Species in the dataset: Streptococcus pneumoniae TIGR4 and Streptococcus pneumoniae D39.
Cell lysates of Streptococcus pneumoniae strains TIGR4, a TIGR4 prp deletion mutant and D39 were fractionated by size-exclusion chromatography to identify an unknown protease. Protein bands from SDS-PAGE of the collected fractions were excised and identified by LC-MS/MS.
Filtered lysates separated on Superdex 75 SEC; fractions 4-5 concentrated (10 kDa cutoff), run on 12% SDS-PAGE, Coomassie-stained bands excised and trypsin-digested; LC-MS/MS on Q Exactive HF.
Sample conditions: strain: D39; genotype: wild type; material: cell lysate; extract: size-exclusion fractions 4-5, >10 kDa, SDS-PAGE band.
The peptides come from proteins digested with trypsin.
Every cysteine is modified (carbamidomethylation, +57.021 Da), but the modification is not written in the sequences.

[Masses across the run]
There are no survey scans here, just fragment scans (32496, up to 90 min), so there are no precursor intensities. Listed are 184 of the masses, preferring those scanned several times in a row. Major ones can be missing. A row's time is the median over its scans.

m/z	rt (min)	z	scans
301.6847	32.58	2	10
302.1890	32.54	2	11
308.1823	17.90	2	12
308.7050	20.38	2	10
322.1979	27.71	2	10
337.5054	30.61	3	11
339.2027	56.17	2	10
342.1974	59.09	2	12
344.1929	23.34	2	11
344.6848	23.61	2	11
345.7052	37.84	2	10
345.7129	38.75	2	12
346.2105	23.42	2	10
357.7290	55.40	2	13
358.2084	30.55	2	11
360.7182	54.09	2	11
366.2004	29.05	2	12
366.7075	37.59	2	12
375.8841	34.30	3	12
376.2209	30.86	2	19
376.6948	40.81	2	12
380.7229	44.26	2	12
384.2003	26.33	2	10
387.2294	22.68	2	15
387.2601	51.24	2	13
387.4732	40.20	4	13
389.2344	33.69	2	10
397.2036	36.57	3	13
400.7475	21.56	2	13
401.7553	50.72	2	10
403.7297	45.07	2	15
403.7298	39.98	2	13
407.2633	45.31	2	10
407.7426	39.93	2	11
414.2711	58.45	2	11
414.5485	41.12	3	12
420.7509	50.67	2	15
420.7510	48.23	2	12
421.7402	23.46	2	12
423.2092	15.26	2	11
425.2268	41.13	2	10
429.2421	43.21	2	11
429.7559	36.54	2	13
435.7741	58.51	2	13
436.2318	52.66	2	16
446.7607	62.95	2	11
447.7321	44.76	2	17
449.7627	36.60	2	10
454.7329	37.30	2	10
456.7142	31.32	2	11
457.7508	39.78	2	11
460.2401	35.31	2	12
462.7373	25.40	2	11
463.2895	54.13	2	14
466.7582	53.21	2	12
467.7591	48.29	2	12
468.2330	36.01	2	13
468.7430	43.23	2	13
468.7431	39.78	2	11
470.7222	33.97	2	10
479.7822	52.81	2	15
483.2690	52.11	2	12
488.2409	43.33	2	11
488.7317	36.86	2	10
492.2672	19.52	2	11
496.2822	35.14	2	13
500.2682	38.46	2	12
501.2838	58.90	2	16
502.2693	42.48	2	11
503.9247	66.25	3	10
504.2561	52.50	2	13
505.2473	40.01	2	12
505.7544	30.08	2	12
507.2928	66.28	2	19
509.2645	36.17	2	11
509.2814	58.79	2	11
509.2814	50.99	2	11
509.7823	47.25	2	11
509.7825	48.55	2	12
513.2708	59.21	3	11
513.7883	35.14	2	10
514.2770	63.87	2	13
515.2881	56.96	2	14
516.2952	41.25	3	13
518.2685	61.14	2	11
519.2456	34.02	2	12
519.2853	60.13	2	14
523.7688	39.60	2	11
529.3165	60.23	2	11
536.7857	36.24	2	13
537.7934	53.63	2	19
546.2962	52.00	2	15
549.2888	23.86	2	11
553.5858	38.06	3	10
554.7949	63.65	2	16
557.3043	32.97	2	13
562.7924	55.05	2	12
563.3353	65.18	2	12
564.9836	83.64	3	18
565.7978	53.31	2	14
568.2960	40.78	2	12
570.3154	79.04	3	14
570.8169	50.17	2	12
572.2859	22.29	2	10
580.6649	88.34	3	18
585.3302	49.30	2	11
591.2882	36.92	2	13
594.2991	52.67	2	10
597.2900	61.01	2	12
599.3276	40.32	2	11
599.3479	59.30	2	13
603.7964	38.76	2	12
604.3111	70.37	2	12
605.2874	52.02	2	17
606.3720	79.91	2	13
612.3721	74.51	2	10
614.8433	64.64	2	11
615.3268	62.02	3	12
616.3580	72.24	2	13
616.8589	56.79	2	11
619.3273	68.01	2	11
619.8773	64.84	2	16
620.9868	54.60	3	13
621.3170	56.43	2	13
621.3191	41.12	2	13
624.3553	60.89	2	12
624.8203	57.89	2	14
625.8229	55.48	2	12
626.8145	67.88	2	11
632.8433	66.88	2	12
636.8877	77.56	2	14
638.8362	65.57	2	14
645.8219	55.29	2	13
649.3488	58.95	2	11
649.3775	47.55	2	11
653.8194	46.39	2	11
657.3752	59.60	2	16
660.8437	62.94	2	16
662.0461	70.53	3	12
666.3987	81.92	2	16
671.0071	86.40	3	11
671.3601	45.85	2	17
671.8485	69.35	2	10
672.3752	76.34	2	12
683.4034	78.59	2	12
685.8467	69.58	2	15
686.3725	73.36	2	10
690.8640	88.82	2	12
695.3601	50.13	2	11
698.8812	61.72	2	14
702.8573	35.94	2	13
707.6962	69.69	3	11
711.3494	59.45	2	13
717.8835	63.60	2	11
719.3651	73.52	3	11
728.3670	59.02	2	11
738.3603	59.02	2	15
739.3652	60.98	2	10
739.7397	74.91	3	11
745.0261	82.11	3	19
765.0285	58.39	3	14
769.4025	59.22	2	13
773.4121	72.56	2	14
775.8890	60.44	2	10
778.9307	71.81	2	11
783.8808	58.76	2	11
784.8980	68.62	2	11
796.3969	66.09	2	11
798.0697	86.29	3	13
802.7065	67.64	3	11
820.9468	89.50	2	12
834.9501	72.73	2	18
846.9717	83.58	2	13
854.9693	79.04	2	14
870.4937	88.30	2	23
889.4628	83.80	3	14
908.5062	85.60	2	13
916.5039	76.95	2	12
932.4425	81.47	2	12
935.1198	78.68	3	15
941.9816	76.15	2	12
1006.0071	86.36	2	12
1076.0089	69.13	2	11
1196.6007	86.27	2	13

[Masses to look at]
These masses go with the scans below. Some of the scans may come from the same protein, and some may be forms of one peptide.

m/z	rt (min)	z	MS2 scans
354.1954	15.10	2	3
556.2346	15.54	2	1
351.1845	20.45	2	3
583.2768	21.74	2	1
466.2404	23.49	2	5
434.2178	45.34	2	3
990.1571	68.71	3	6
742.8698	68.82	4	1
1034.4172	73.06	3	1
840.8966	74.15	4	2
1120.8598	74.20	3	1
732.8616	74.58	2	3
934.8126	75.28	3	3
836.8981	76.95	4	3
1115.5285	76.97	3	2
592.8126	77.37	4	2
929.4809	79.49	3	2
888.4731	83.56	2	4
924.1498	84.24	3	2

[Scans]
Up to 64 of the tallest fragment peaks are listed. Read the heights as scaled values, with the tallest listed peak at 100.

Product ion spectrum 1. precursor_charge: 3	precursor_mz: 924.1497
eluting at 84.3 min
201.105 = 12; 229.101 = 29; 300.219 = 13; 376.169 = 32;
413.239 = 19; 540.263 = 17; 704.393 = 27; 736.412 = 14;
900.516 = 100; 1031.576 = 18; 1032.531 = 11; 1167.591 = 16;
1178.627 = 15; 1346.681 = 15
Assignments: internal-PM-CO 201.105; internal-PM 229.101; internal-PMF 376.169; b4 413.239; y7 704.393; y9 900.516; y11 1178.627
ID: LGEIITPHGTFPTPMFMPVGTQATVK - toss-up, 60%
Source protein: Queuine tRNA-ribosyltransferase (tgt, Q04IB3), if the peptide is right

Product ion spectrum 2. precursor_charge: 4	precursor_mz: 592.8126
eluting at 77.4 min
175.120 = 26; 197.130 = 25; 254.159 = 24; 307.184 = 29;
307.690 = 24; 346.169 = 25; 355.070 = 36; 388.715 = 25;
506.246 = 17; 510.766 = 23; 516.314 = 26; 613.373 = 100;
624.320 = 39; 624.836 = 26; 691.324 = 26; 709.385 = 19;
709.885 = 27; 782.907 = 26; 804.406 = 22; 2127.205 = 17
Assignments: y1 175.120; b2 254.159; b6²⁺ 346.169; b4 506.246; y9²⁺ 510.766; y11²⁺ 624.320; b6 691.324; y13²⁺ 709.385; y13²⁺ M+1 709.885; y14²⁺ 782.907; b7 804.406
ID: RPHDQGLFGIVQGAGFEDLRR - very likely, 90%
Source protein: Queuine tRNA-ribosyltransferase (tgt, Q04IB3)

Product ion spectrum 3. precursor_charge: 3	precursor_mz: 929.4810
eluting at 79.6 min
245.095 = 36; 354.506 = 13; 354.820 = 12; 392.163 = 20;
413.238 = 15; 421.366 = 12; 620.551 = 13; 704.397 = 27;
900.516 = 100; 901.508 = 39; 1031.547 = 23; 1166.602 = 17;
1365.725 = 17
Assignments: internal-PM[+15.9949] 245.095; internal-PM[+15.9949]F 392.163; b4 413.238; y7 704.397; y9 900.516; y10 1031.547; b11 1166.602
ID: LGEIITPHGTFPTPM[+15.9949]FMPVGTQATVK - toss-up, 55%
Source protein: Queuine tRNA-ribosyltransferase (tgt, Q04IB3), if the peptide is right

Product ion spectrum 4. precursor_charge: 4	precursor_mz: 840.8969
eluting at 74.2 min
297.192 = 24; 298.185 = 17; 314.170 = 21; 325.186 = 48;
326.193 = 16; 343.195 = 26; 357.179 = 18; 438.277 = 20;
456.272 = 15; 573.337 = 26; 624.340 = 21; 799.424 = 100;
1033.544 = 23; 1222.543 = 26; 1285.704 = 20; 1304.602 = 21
Assignments: internal-LAE 314.170; b4-H2O 325.186; b4 343.195; b5-H2O 438.277; y6 573.337; y8 799.424; y10 1033.544
ID: GATILAEVVGYGNTCDAYHM[+15.9949]TSPHPEGQGAIK - toss-up, 60%
Source protein: 3-oxoacyl-[acyl-carrier-protein] synthase 2 (fabF, A0A0H2ZMK1), if the peptide is right

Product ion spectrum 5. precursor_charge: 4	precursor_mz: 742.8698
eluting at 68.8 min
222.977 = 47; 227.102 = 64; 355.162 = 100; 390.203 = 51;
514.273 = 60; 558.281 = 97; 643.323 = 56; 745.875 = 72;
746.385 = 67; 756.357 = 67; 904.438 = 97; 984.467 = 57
Assignments: internal-PEQ 355.162; y3 390.203; y5 558.281; y9 904.438
ID: LALEEAEISPEQVAYVNAHGTSTPANEK - toss-up, 60%
Source protein: 3-oxoacyl-[acyl-carrier-protein] synthase 2 (fabF, A0A0H2ZMK1), if the peptide is right

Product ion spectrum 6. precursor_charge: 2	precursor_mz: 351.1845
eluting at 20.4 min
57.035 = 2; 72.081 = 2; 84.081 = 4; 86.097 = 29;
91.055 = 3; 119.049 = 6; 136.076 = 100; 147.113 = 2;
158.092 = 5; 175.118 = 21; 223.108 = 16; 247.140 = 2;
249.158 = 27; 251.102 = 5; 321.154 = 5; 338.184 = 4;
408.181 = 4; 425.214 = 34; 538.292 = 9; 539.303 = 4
Assignments: none made
ID: unknown

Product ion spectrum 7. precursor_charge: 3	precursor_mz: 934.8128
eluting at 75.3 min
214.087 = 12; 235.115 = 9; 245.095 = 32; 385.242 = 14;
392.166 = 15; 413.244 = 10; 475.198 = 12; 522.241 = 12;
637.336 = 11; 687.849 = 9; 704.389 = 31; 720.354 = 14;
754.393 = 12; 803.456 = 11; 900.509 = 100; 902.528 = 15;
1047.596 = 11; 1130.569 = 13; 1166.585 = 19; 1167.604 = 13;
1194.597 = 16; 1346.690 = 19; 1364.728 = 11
Assignments: internal-PH 235.115; internal-PM[+15.9949] 245.095; a4 385.242; b4 413.244; y7 704.389; y8 803.456; y9 900.509; y11 1194.597; b13-H2O 1346.690; b13 1364.728
ID: LGEIITPHGTFPTPM[+15.9949]FM[+15.9949]PVGTQATVK - toss-up, 60%
Source protein: Queuine tRNA-ribosyltransferase (tgt, Q04IB3), if the peptide is right

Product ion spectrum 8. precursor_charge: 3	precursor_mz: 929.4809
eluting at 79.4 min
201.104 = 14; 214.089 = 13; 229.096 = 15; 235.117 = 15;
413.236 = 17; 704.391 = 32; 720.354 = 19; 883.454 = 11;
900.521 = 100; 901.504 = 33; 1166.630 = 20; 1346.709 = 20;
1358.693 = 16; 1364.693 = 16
Assignments: internal-PH 235.117; b4 413.236; y7 704.391; y9 900.521; b11 1166.630; b13-H2O 1346.709
ID: LGEIITPHGTFPTPMFM[+15.9949]PVGTQATVK - long shot, 30% / LGEIITPHGTFPTPM[+15.9949]FMPVGTQATVK - long shot, 25%
Source protein: Queuine tRNA-ribosyltransferase (tgt, Q04IB3), if the peptide is right

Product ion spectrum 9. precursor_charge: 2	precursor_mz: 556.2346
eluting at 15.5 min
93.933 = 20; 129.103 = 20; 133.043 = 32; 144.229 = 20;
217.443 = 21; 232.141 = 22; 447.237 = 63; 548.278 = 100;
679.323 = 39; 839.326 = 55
Assignments: C(cam) immonium 133.043; y2 232.141; y4 447.237; y5 548.278; y6 679.323
ID: NGTCMTSQGR - very likely, 90%
Source protein: Queuine tRNA-ribosyltransferase (tgt, Q04IB3)

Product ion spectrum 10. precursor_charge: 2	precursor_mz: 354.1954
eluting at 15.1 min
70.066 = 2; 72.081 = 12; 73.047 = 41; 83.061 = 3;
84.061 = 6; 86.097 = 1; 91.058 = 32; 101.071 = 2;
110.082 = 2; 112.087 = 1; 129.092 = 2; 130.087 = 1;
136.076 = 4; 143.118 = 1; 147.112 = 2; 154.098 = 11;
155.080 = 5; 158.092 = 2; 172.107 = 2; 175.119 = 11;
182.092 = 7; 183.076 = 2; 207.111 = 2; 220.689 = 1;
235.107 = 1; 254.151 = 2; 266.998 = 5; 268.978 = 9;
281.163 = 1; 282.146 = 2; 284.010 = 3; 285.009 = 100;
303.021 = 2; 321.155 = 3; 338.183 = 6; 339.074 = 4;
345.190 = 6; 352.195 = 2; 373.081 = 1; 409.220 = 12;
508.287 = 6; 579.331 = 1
Assignments: none made
ID: no confident match

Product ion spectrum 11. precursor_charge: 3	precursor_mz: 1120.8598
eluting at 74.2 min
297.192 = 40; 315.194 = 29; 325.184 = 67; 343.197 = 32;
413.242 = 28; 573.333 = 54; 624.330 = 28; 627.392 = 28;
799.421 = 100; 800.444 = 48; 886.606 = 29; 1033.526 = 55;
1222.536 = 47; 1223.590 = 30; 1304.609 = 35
Assignments: b4-H2O 325.184; b4 343.197; internal-LAEV 413.242; y6 573.333; y8 799.421; y10 1033.526
ID: GATILAEVVGYGNTCDAYHM[+15.9949]TSPHPEGQGAIK - toss-up, 60%
Source protein: 3-oxoacyl-[acyl-carrier-protein] synthase 2 (fabF, A0A0H2ZMK1), if the peptide is right

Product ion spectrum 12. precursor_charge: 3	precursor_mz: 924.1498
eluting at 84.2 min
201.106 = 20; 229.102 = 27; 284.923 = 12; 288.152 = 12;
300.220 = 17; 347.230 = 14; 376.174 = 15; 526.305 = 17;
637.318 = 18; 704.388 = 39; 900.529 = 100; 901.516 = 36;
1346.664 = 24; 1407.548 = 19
Assignments: internal-PM-CO 201.106; internal-PM 229.102; y3 347.230; y7 704.388; y9 900.529
ID: LGEIITPHGTFPTPMFMPVGTQATVK - toss-up, 60%
Source protein: Queuine tRNA-ribosyltransferase (tgt, Q04IB3), if the peptide is right

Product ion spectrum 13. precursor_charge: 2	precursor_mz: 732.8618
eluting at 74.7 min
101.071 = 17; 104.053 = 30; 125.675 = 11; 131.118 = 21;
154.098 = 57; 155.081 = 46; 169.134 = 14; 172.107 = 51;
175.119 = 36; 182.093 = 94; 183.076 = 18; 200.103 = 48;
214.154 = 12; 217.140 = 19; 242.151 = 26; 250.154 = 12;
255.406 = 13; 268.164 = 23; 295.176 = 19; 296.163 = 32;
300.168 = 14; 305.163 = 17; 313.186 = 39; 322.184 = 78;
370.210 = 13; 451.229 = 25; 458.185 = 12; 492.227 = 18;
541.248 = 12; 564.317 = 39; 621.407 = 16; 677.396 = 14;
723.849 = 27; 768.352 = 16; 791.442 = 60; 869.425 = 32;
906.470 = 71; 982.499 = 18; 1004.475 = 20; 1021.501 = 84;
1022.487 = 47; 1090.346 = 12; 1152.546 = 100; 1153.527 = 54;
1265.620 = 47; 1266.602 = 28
Assignments: a1 101.071; M immonium 104.053; a2 172.107; y1 175.119; b2-H2O 182.093; b2-NH3 183.076; b2 200.103; b3-H2O 295.176; b3-NH3 296.163; y2-NH3 305.163; b3 313.186; y2 322.184; y3 451.229; internal-DDNL 458.185; b5-H2O 541.248; y4 564.317; y5 677.396; precursor-H2O²⁺ 723.849; y6 791.442; y7 906.470; y8-NH3 1004.475; y8 1021.501; y9 1152.546; y10 1265.620
ID: QAIMDDNLLEFR - near certain, 99%
Source protein: Queuine tRNA-ribosyltransferase (tgt, Q04IB3)

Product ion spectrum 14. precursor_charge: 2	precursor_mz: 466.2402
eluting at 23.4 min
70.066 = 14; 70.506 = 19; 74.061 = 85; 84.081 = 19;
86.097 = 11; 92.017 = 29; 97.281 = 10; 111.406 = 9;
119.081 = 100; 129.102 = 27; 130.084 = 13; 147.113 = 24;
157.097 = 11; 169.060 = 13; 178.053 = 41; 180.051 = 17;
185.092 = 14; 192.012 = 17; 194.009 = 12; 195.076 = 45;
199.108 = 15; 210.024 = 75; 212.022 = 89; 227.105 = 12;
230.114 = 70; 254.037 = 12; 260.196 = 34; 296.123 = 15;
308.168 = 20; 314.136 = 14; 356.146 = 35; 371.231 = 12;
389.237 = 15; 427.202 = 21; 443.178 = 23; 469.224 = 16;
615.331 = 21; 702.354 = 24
Assignments: P immonium 70.066; a1 74.061; K-NH3 immonium 84.081; L/I immonium 86.097; y1-H2O 129.102; y1-NH3 130.084; y1 147.113; b2 230.114; y2 260.196; y5²⁺ 308.168; y3-H2O 371.231; y3 389.237; internal-PEEL 469.224; y5 615.331; y6 702.354
ID: TQSPEELK - near certain, 99%
Source protein: Queuine tRNA-ribosyltransferase (tgt, Q04IB3)

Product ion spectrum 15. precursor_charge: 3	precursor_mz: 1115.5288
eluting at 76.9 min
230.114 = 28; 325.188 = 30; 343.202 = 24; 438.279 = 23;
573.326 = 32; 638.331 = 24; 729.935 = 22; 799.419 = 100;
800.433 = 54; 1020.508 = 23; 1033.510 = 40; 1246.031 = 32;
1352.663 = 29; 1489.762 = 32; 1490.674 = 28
Assignments: b3 230.114; b4-H2O 325.188; b4 343.202; b5-H2O 438.279; y6 573.326; y8 799.419; y23²⁺ 1246.031; y13 1352.663
ID: GATILAEVVGYGNTCDAYHMTSPHPEGQGAIK - toss-up, 60%
Source protein: 3-oxoacyl-[acyl-carrier-protein] synthase 2 (fabF, A0A0H2ZMK1), if the peptide is right

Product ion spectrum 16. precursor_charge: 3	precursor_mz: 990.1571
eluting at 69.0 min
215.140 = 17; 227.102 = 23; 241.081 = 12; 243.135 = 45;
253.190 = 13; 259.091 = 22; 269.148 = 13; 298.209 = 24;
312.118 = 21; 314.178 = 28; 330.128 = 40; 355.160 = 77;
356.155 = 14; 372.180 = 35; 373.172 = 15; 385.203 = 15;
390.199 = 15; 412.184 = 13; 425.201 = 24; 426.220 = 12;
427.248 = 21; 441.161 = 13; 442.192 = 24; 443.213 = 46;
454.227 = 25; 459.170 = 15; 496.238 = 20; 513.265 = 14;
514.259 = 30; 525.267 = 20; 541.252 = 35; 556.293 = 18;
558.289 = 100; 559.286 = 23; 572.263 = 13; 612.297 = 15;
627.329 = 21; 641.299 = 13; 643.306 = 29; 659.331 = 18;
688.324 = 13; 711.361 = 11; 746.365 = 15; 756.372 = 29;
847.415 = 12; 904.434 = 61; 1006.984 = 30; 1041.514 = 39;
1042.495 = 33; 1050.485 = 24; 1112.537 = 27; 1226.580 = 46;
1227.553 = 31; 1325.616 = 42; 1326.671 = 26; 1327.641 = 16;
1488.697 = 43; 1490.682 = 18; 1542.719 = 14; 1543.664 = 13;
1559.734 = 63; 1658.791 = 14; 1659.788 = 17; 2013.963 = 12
Assignments: internal-LE-CO 215.140; internal-PE 227.102; internal-EE-H2O 241.081; internal-LE 243.135; internal-EE 259.091; b3 298.209; internal-EEA-H2O 312.118; internal-EEA 330.128; internal-PEQ 355.160; y3-H2O 372.180; y3-NH3 373.172; y3 390.199; b4 427.248; internal-SPEQ 442.192; y4-H2O 443.213; internal-PEQV 454.227; internal-EEAE 459.170; internal-PEQVA 525.267; y5-NH3 541.252; b5 556.293; y5 558.289; b6 627.329; y6 659.331; internal-PEQVAY 688.324; y7 746.365; b7 756.372; y8 847.415; y9 904.434; y19²⁺ 1006.984; y10 1041.514; y20²⁺ 1050.485; y11 1112.537; y12 1226.580; y13 1325.616; y25-NH3²⁺ 1327.641; y14 1488.697; y15-NH3 1542.719; y15 1559.734; y16 1658.791; y16 M+1 1659.788
ID: LALEEAEISPEQVAYVNAHGTSTPANEK - near certain, 99%
Source protein: 3-oxoacyl-[acyl-carrier-protein] synthase 2 (fabF, A0A0H2ZMK1)

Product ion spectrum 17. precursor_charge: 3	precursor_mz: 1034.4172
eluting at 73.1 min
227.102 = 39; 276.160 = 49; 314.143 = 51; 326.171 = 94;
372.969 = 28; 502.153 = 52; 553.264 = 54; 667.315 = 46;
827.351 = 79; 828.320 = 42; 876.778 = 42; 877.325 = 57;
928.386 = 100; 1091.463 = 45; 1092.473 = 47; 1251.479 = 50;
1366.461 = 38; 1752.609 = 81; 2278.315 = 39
Assignments: internal-PE 227.102; y2 276.160; b3 314.143; internal-PLD 326.171; internal-DPEC 502.153; y4 553.264; y5 667.315; y6 827.351; y7 928.386; y8 1091.463; y8 M+1 1092.473; y9 1251.479; y13 1752.609
ID: NAQFAEDFTPLDPECDCYTCNNYTR - very likely, 90%
Source protein: Queuine tRNA-ribosyltransferase (tgt, Q04IB3)

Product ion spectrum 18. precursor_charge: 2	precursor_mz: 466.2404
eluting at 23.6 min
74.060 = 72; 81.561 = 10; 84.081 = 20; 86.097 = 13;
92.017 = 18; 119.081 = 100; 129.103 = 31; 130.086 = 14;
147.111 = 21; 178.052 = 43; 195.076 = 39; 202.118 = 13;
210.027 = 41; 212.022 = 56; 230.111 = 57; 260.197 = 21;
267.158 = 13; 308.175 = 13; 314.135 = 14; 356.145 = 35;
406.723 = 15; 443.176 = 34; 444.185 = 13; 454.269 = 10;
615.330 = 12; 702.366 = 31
Same precursor as scan 14 and at about the same time. Recurring here: scan 14's b2, y1, y2, y5, y5²⁺ and y6.
Assignments: a1 74.060; K-NH3 immonium 84.081; L/I immonium 86.097; y1-H2O 129.103; y1-NH3 130.086; y1 147.111; a2 202.118; b2 230.111; y2 260.197; y5²⁺ 308.175; internal-SPE 314.135; internal-PEE 356.145; internal-SPEE 443.176; y5 615.330; y6 702.366
ID: TQSPEELK - very likely, 95%
Source protein: Queuine tRNA-ribosyltransferase (tgt, Q04IB3)

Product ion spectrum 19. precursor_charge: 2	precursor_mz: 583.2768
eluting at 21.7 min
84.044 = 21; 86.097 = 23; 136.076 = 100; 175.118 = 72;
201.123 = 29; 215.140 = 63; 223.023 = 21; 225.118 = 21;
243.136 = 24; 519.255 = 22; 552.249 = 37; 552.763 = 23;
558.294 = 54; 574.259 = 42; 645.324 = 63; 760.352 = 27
Assignments: E-H2O immonium 84.044; L/I immonium 86.097; Y immonium 136.076; y1 175.118; a2 215.140; b2-H2O 225.118; b2 243.136; y5 558.294; precursor-H2O²⁺ 574.259; y6 645.324; y7 760.352
ID: ELYDSPSAQR - near certain, 99%
Source protein: Pneumococcal histidine triad protein E (phtE, A0A0H2ZNY2)

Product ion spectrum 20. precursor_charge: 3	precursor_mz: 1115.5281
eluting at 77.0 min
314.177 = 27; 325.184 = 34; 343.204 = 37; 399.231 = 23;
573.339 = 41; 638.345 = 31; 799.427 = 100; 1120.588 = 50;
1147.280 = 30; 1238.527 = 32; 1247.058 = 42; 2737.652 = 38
Assignments: b4-H2O 325.184; b4 343.204; y6 573.339; b7-H2O 638.345; y8 799.427; y11 1120.588
ID: GATILAEVVGYGNTCDAYHMTSPHPEGQGAIK - toss-up, 60%
Source protein: 3-oxoacyl-[acyl-carrier-protein] synthase 2 (fabF, A0A0H2ZMK1), if the peptide is right

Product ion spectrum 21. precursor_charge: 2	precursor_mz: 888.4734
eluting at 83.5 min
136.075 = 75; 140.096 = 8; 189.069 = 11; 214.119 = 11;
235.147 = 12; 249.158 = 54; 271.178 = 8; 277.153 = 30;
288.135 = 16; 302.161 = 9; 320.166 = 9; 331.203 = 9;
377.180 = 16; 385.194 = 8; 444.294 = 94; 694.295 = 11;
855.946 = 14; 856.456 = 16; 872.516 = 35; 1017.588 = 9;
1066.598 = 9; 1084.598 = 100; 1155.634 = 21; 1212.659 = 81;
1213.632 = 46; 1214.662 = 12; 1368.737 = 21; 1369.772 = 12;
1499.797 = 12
Assignments: Y immonium 136.075; internal-MG 189.069; internal-GVG 214.119; a2 249.158; y2-NH3 271.178; b2 277.153; internal-MGV 288.135; y4 444.294; y8 872.516; y10-H2O 1066.598; y10 1084.598; y11 1155.634; y12 1212.659; y14 1368.737; y15 1499.797
ID: YLMGVGAPDSLIDGVIR - very likely, 90%
Source protein: Queuine tRNA-ribosyltransferase (tgt, Q04IB3)

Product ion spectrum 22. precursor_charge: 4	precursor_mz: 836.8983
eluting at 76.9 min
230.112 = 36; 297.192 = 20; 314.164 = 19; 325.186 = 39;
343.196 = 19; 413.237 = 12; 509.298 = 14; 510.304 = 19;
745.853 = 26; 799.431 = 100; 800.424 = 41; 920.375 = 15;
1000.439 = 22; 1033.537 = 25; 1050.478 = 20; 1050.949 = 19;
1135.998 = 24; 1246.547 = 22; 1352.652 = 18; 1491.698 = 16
Assignments: b3 230.112; b4-H2O 325.186; b4 343.196; internal-LAEV 413.237; b6-H2O 509.298; y8 799.431; y10 1033.537; y19²⁺ 1050.478; y21²⁺ 1135.998; y13 1352.652
ID: GATILAEVVGYGNTCDAYHMTSPHPEGQGAIK - toss-up, 60%
Source protein: 3-oxoacyl-[acyl-carrier-protein] synthase 2 (fabF, A0A0H2ZMK1), if the peptide is right

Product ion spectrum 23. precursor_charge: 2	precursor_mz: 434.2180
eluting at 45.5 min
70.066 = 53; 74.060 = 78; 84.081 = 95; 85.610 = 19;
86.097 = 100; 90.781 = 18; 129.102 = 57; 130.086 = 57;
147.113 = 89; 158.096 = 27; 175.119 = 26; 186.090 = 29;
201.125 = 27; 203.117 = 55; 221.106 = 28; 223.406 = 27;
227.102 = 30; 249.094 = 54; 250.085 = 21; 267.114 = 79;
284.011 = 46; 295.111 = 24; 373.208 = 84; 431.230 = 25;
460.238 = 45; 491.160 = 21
Assignments: P immonium 70.066; K-NH3 immonium 84.081; L/I immonium 86.097; y1-H2O 129.102; y1-NH3 130.086; y1 147.113; internal-LS 201.125; internal-PE 227.102; a2 267.114; b2 295.111; y3 373.208; b4-CH4SO 431.230; y4 460.238
ID: M[+15.9949]FLSPEK - near certain, 98%
Source protein: Queuine tRNA-ribosyltransferase (tgt, Q04IB3)

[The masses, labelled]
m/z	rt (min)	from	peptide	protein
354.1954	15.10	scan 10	not assigned	-
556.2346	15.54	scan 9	NGTCMTSQGR	tgt
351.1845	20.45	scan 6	not assigned	-
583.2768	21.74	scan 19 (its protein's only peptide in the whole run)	ELYDSPSAQR	phtE (rests on one peptide)
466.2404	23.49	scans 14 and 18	TQSPEELK	tgt
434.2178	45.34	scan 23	M[+15.9949]FLSPEK	tgt
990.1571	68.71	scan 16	LALEEAEISPEQVAYVNAHGTSTPANEK	fabF
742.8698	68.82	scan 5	LALEEAEISPEQVAYVNAHGTSTPANEK (uncertain)	fabF, if the peptide is right
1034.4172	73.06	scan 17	NAQFAEDFTPLDPECDCYTCNNYTR	tgt
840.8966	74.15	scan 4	GATILAEVVGYGNTCDAYHM[+15.9949]TSPHPEGQGAIK (uncertain)	fabF, if the peptide is right
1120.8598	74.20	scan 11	GATILAEVVGYGNTCDAYHM[+15.9949]TSPHPEGQGAIK (uncertain)	fabF, if the peptide is right
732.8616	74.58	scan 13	QAIMDDNLLEFR	tgt
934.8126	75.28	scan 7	LGEIITPHGTFPTPM[+15.9949]FM[+15.9949]PVGTQATVK (uncertain)	tgt, if the peptide is right
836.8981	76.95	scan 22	GATILAEVVGYGNTCDAYHMTSPHPEGQGAIK (uncertain)	fabF, if the peptide is right
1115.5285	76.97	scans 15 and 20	GATILAEVVGYGNTCDAYHMTSPHPEGQGAIK (uncertain)	fabF, if the peptide is right
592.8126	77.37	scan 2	RPHDQGLFGIVQGAGFEDLRR	tgt
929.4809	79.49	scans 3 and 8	LGEIITPHGTFPTPM[+15.9949]FMPVGTQATVK (uncertain)	tgt, if the peptide is right
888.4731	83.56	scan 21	YLMGVGAPDSLIDGVIR	tgt
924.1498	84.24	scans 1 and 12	LGEIITPHGTFPTPMFMPVGTQATVK (uncertain)	tgt, if the peptide is right

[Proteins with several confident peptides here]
- Scans 2, 9, 13, 14, 17, 18, 21 and 23: 7 peptides of Queuine tRNA-ribosyltransferase (tgt, Q04IB3). These scans cover residues 47-54, 127-133, 182-202, 248-264, 280-289, 294-318 and 353-364 of its 380 residues. Scans 1, 3, 7, 8 and 12 may belong here too.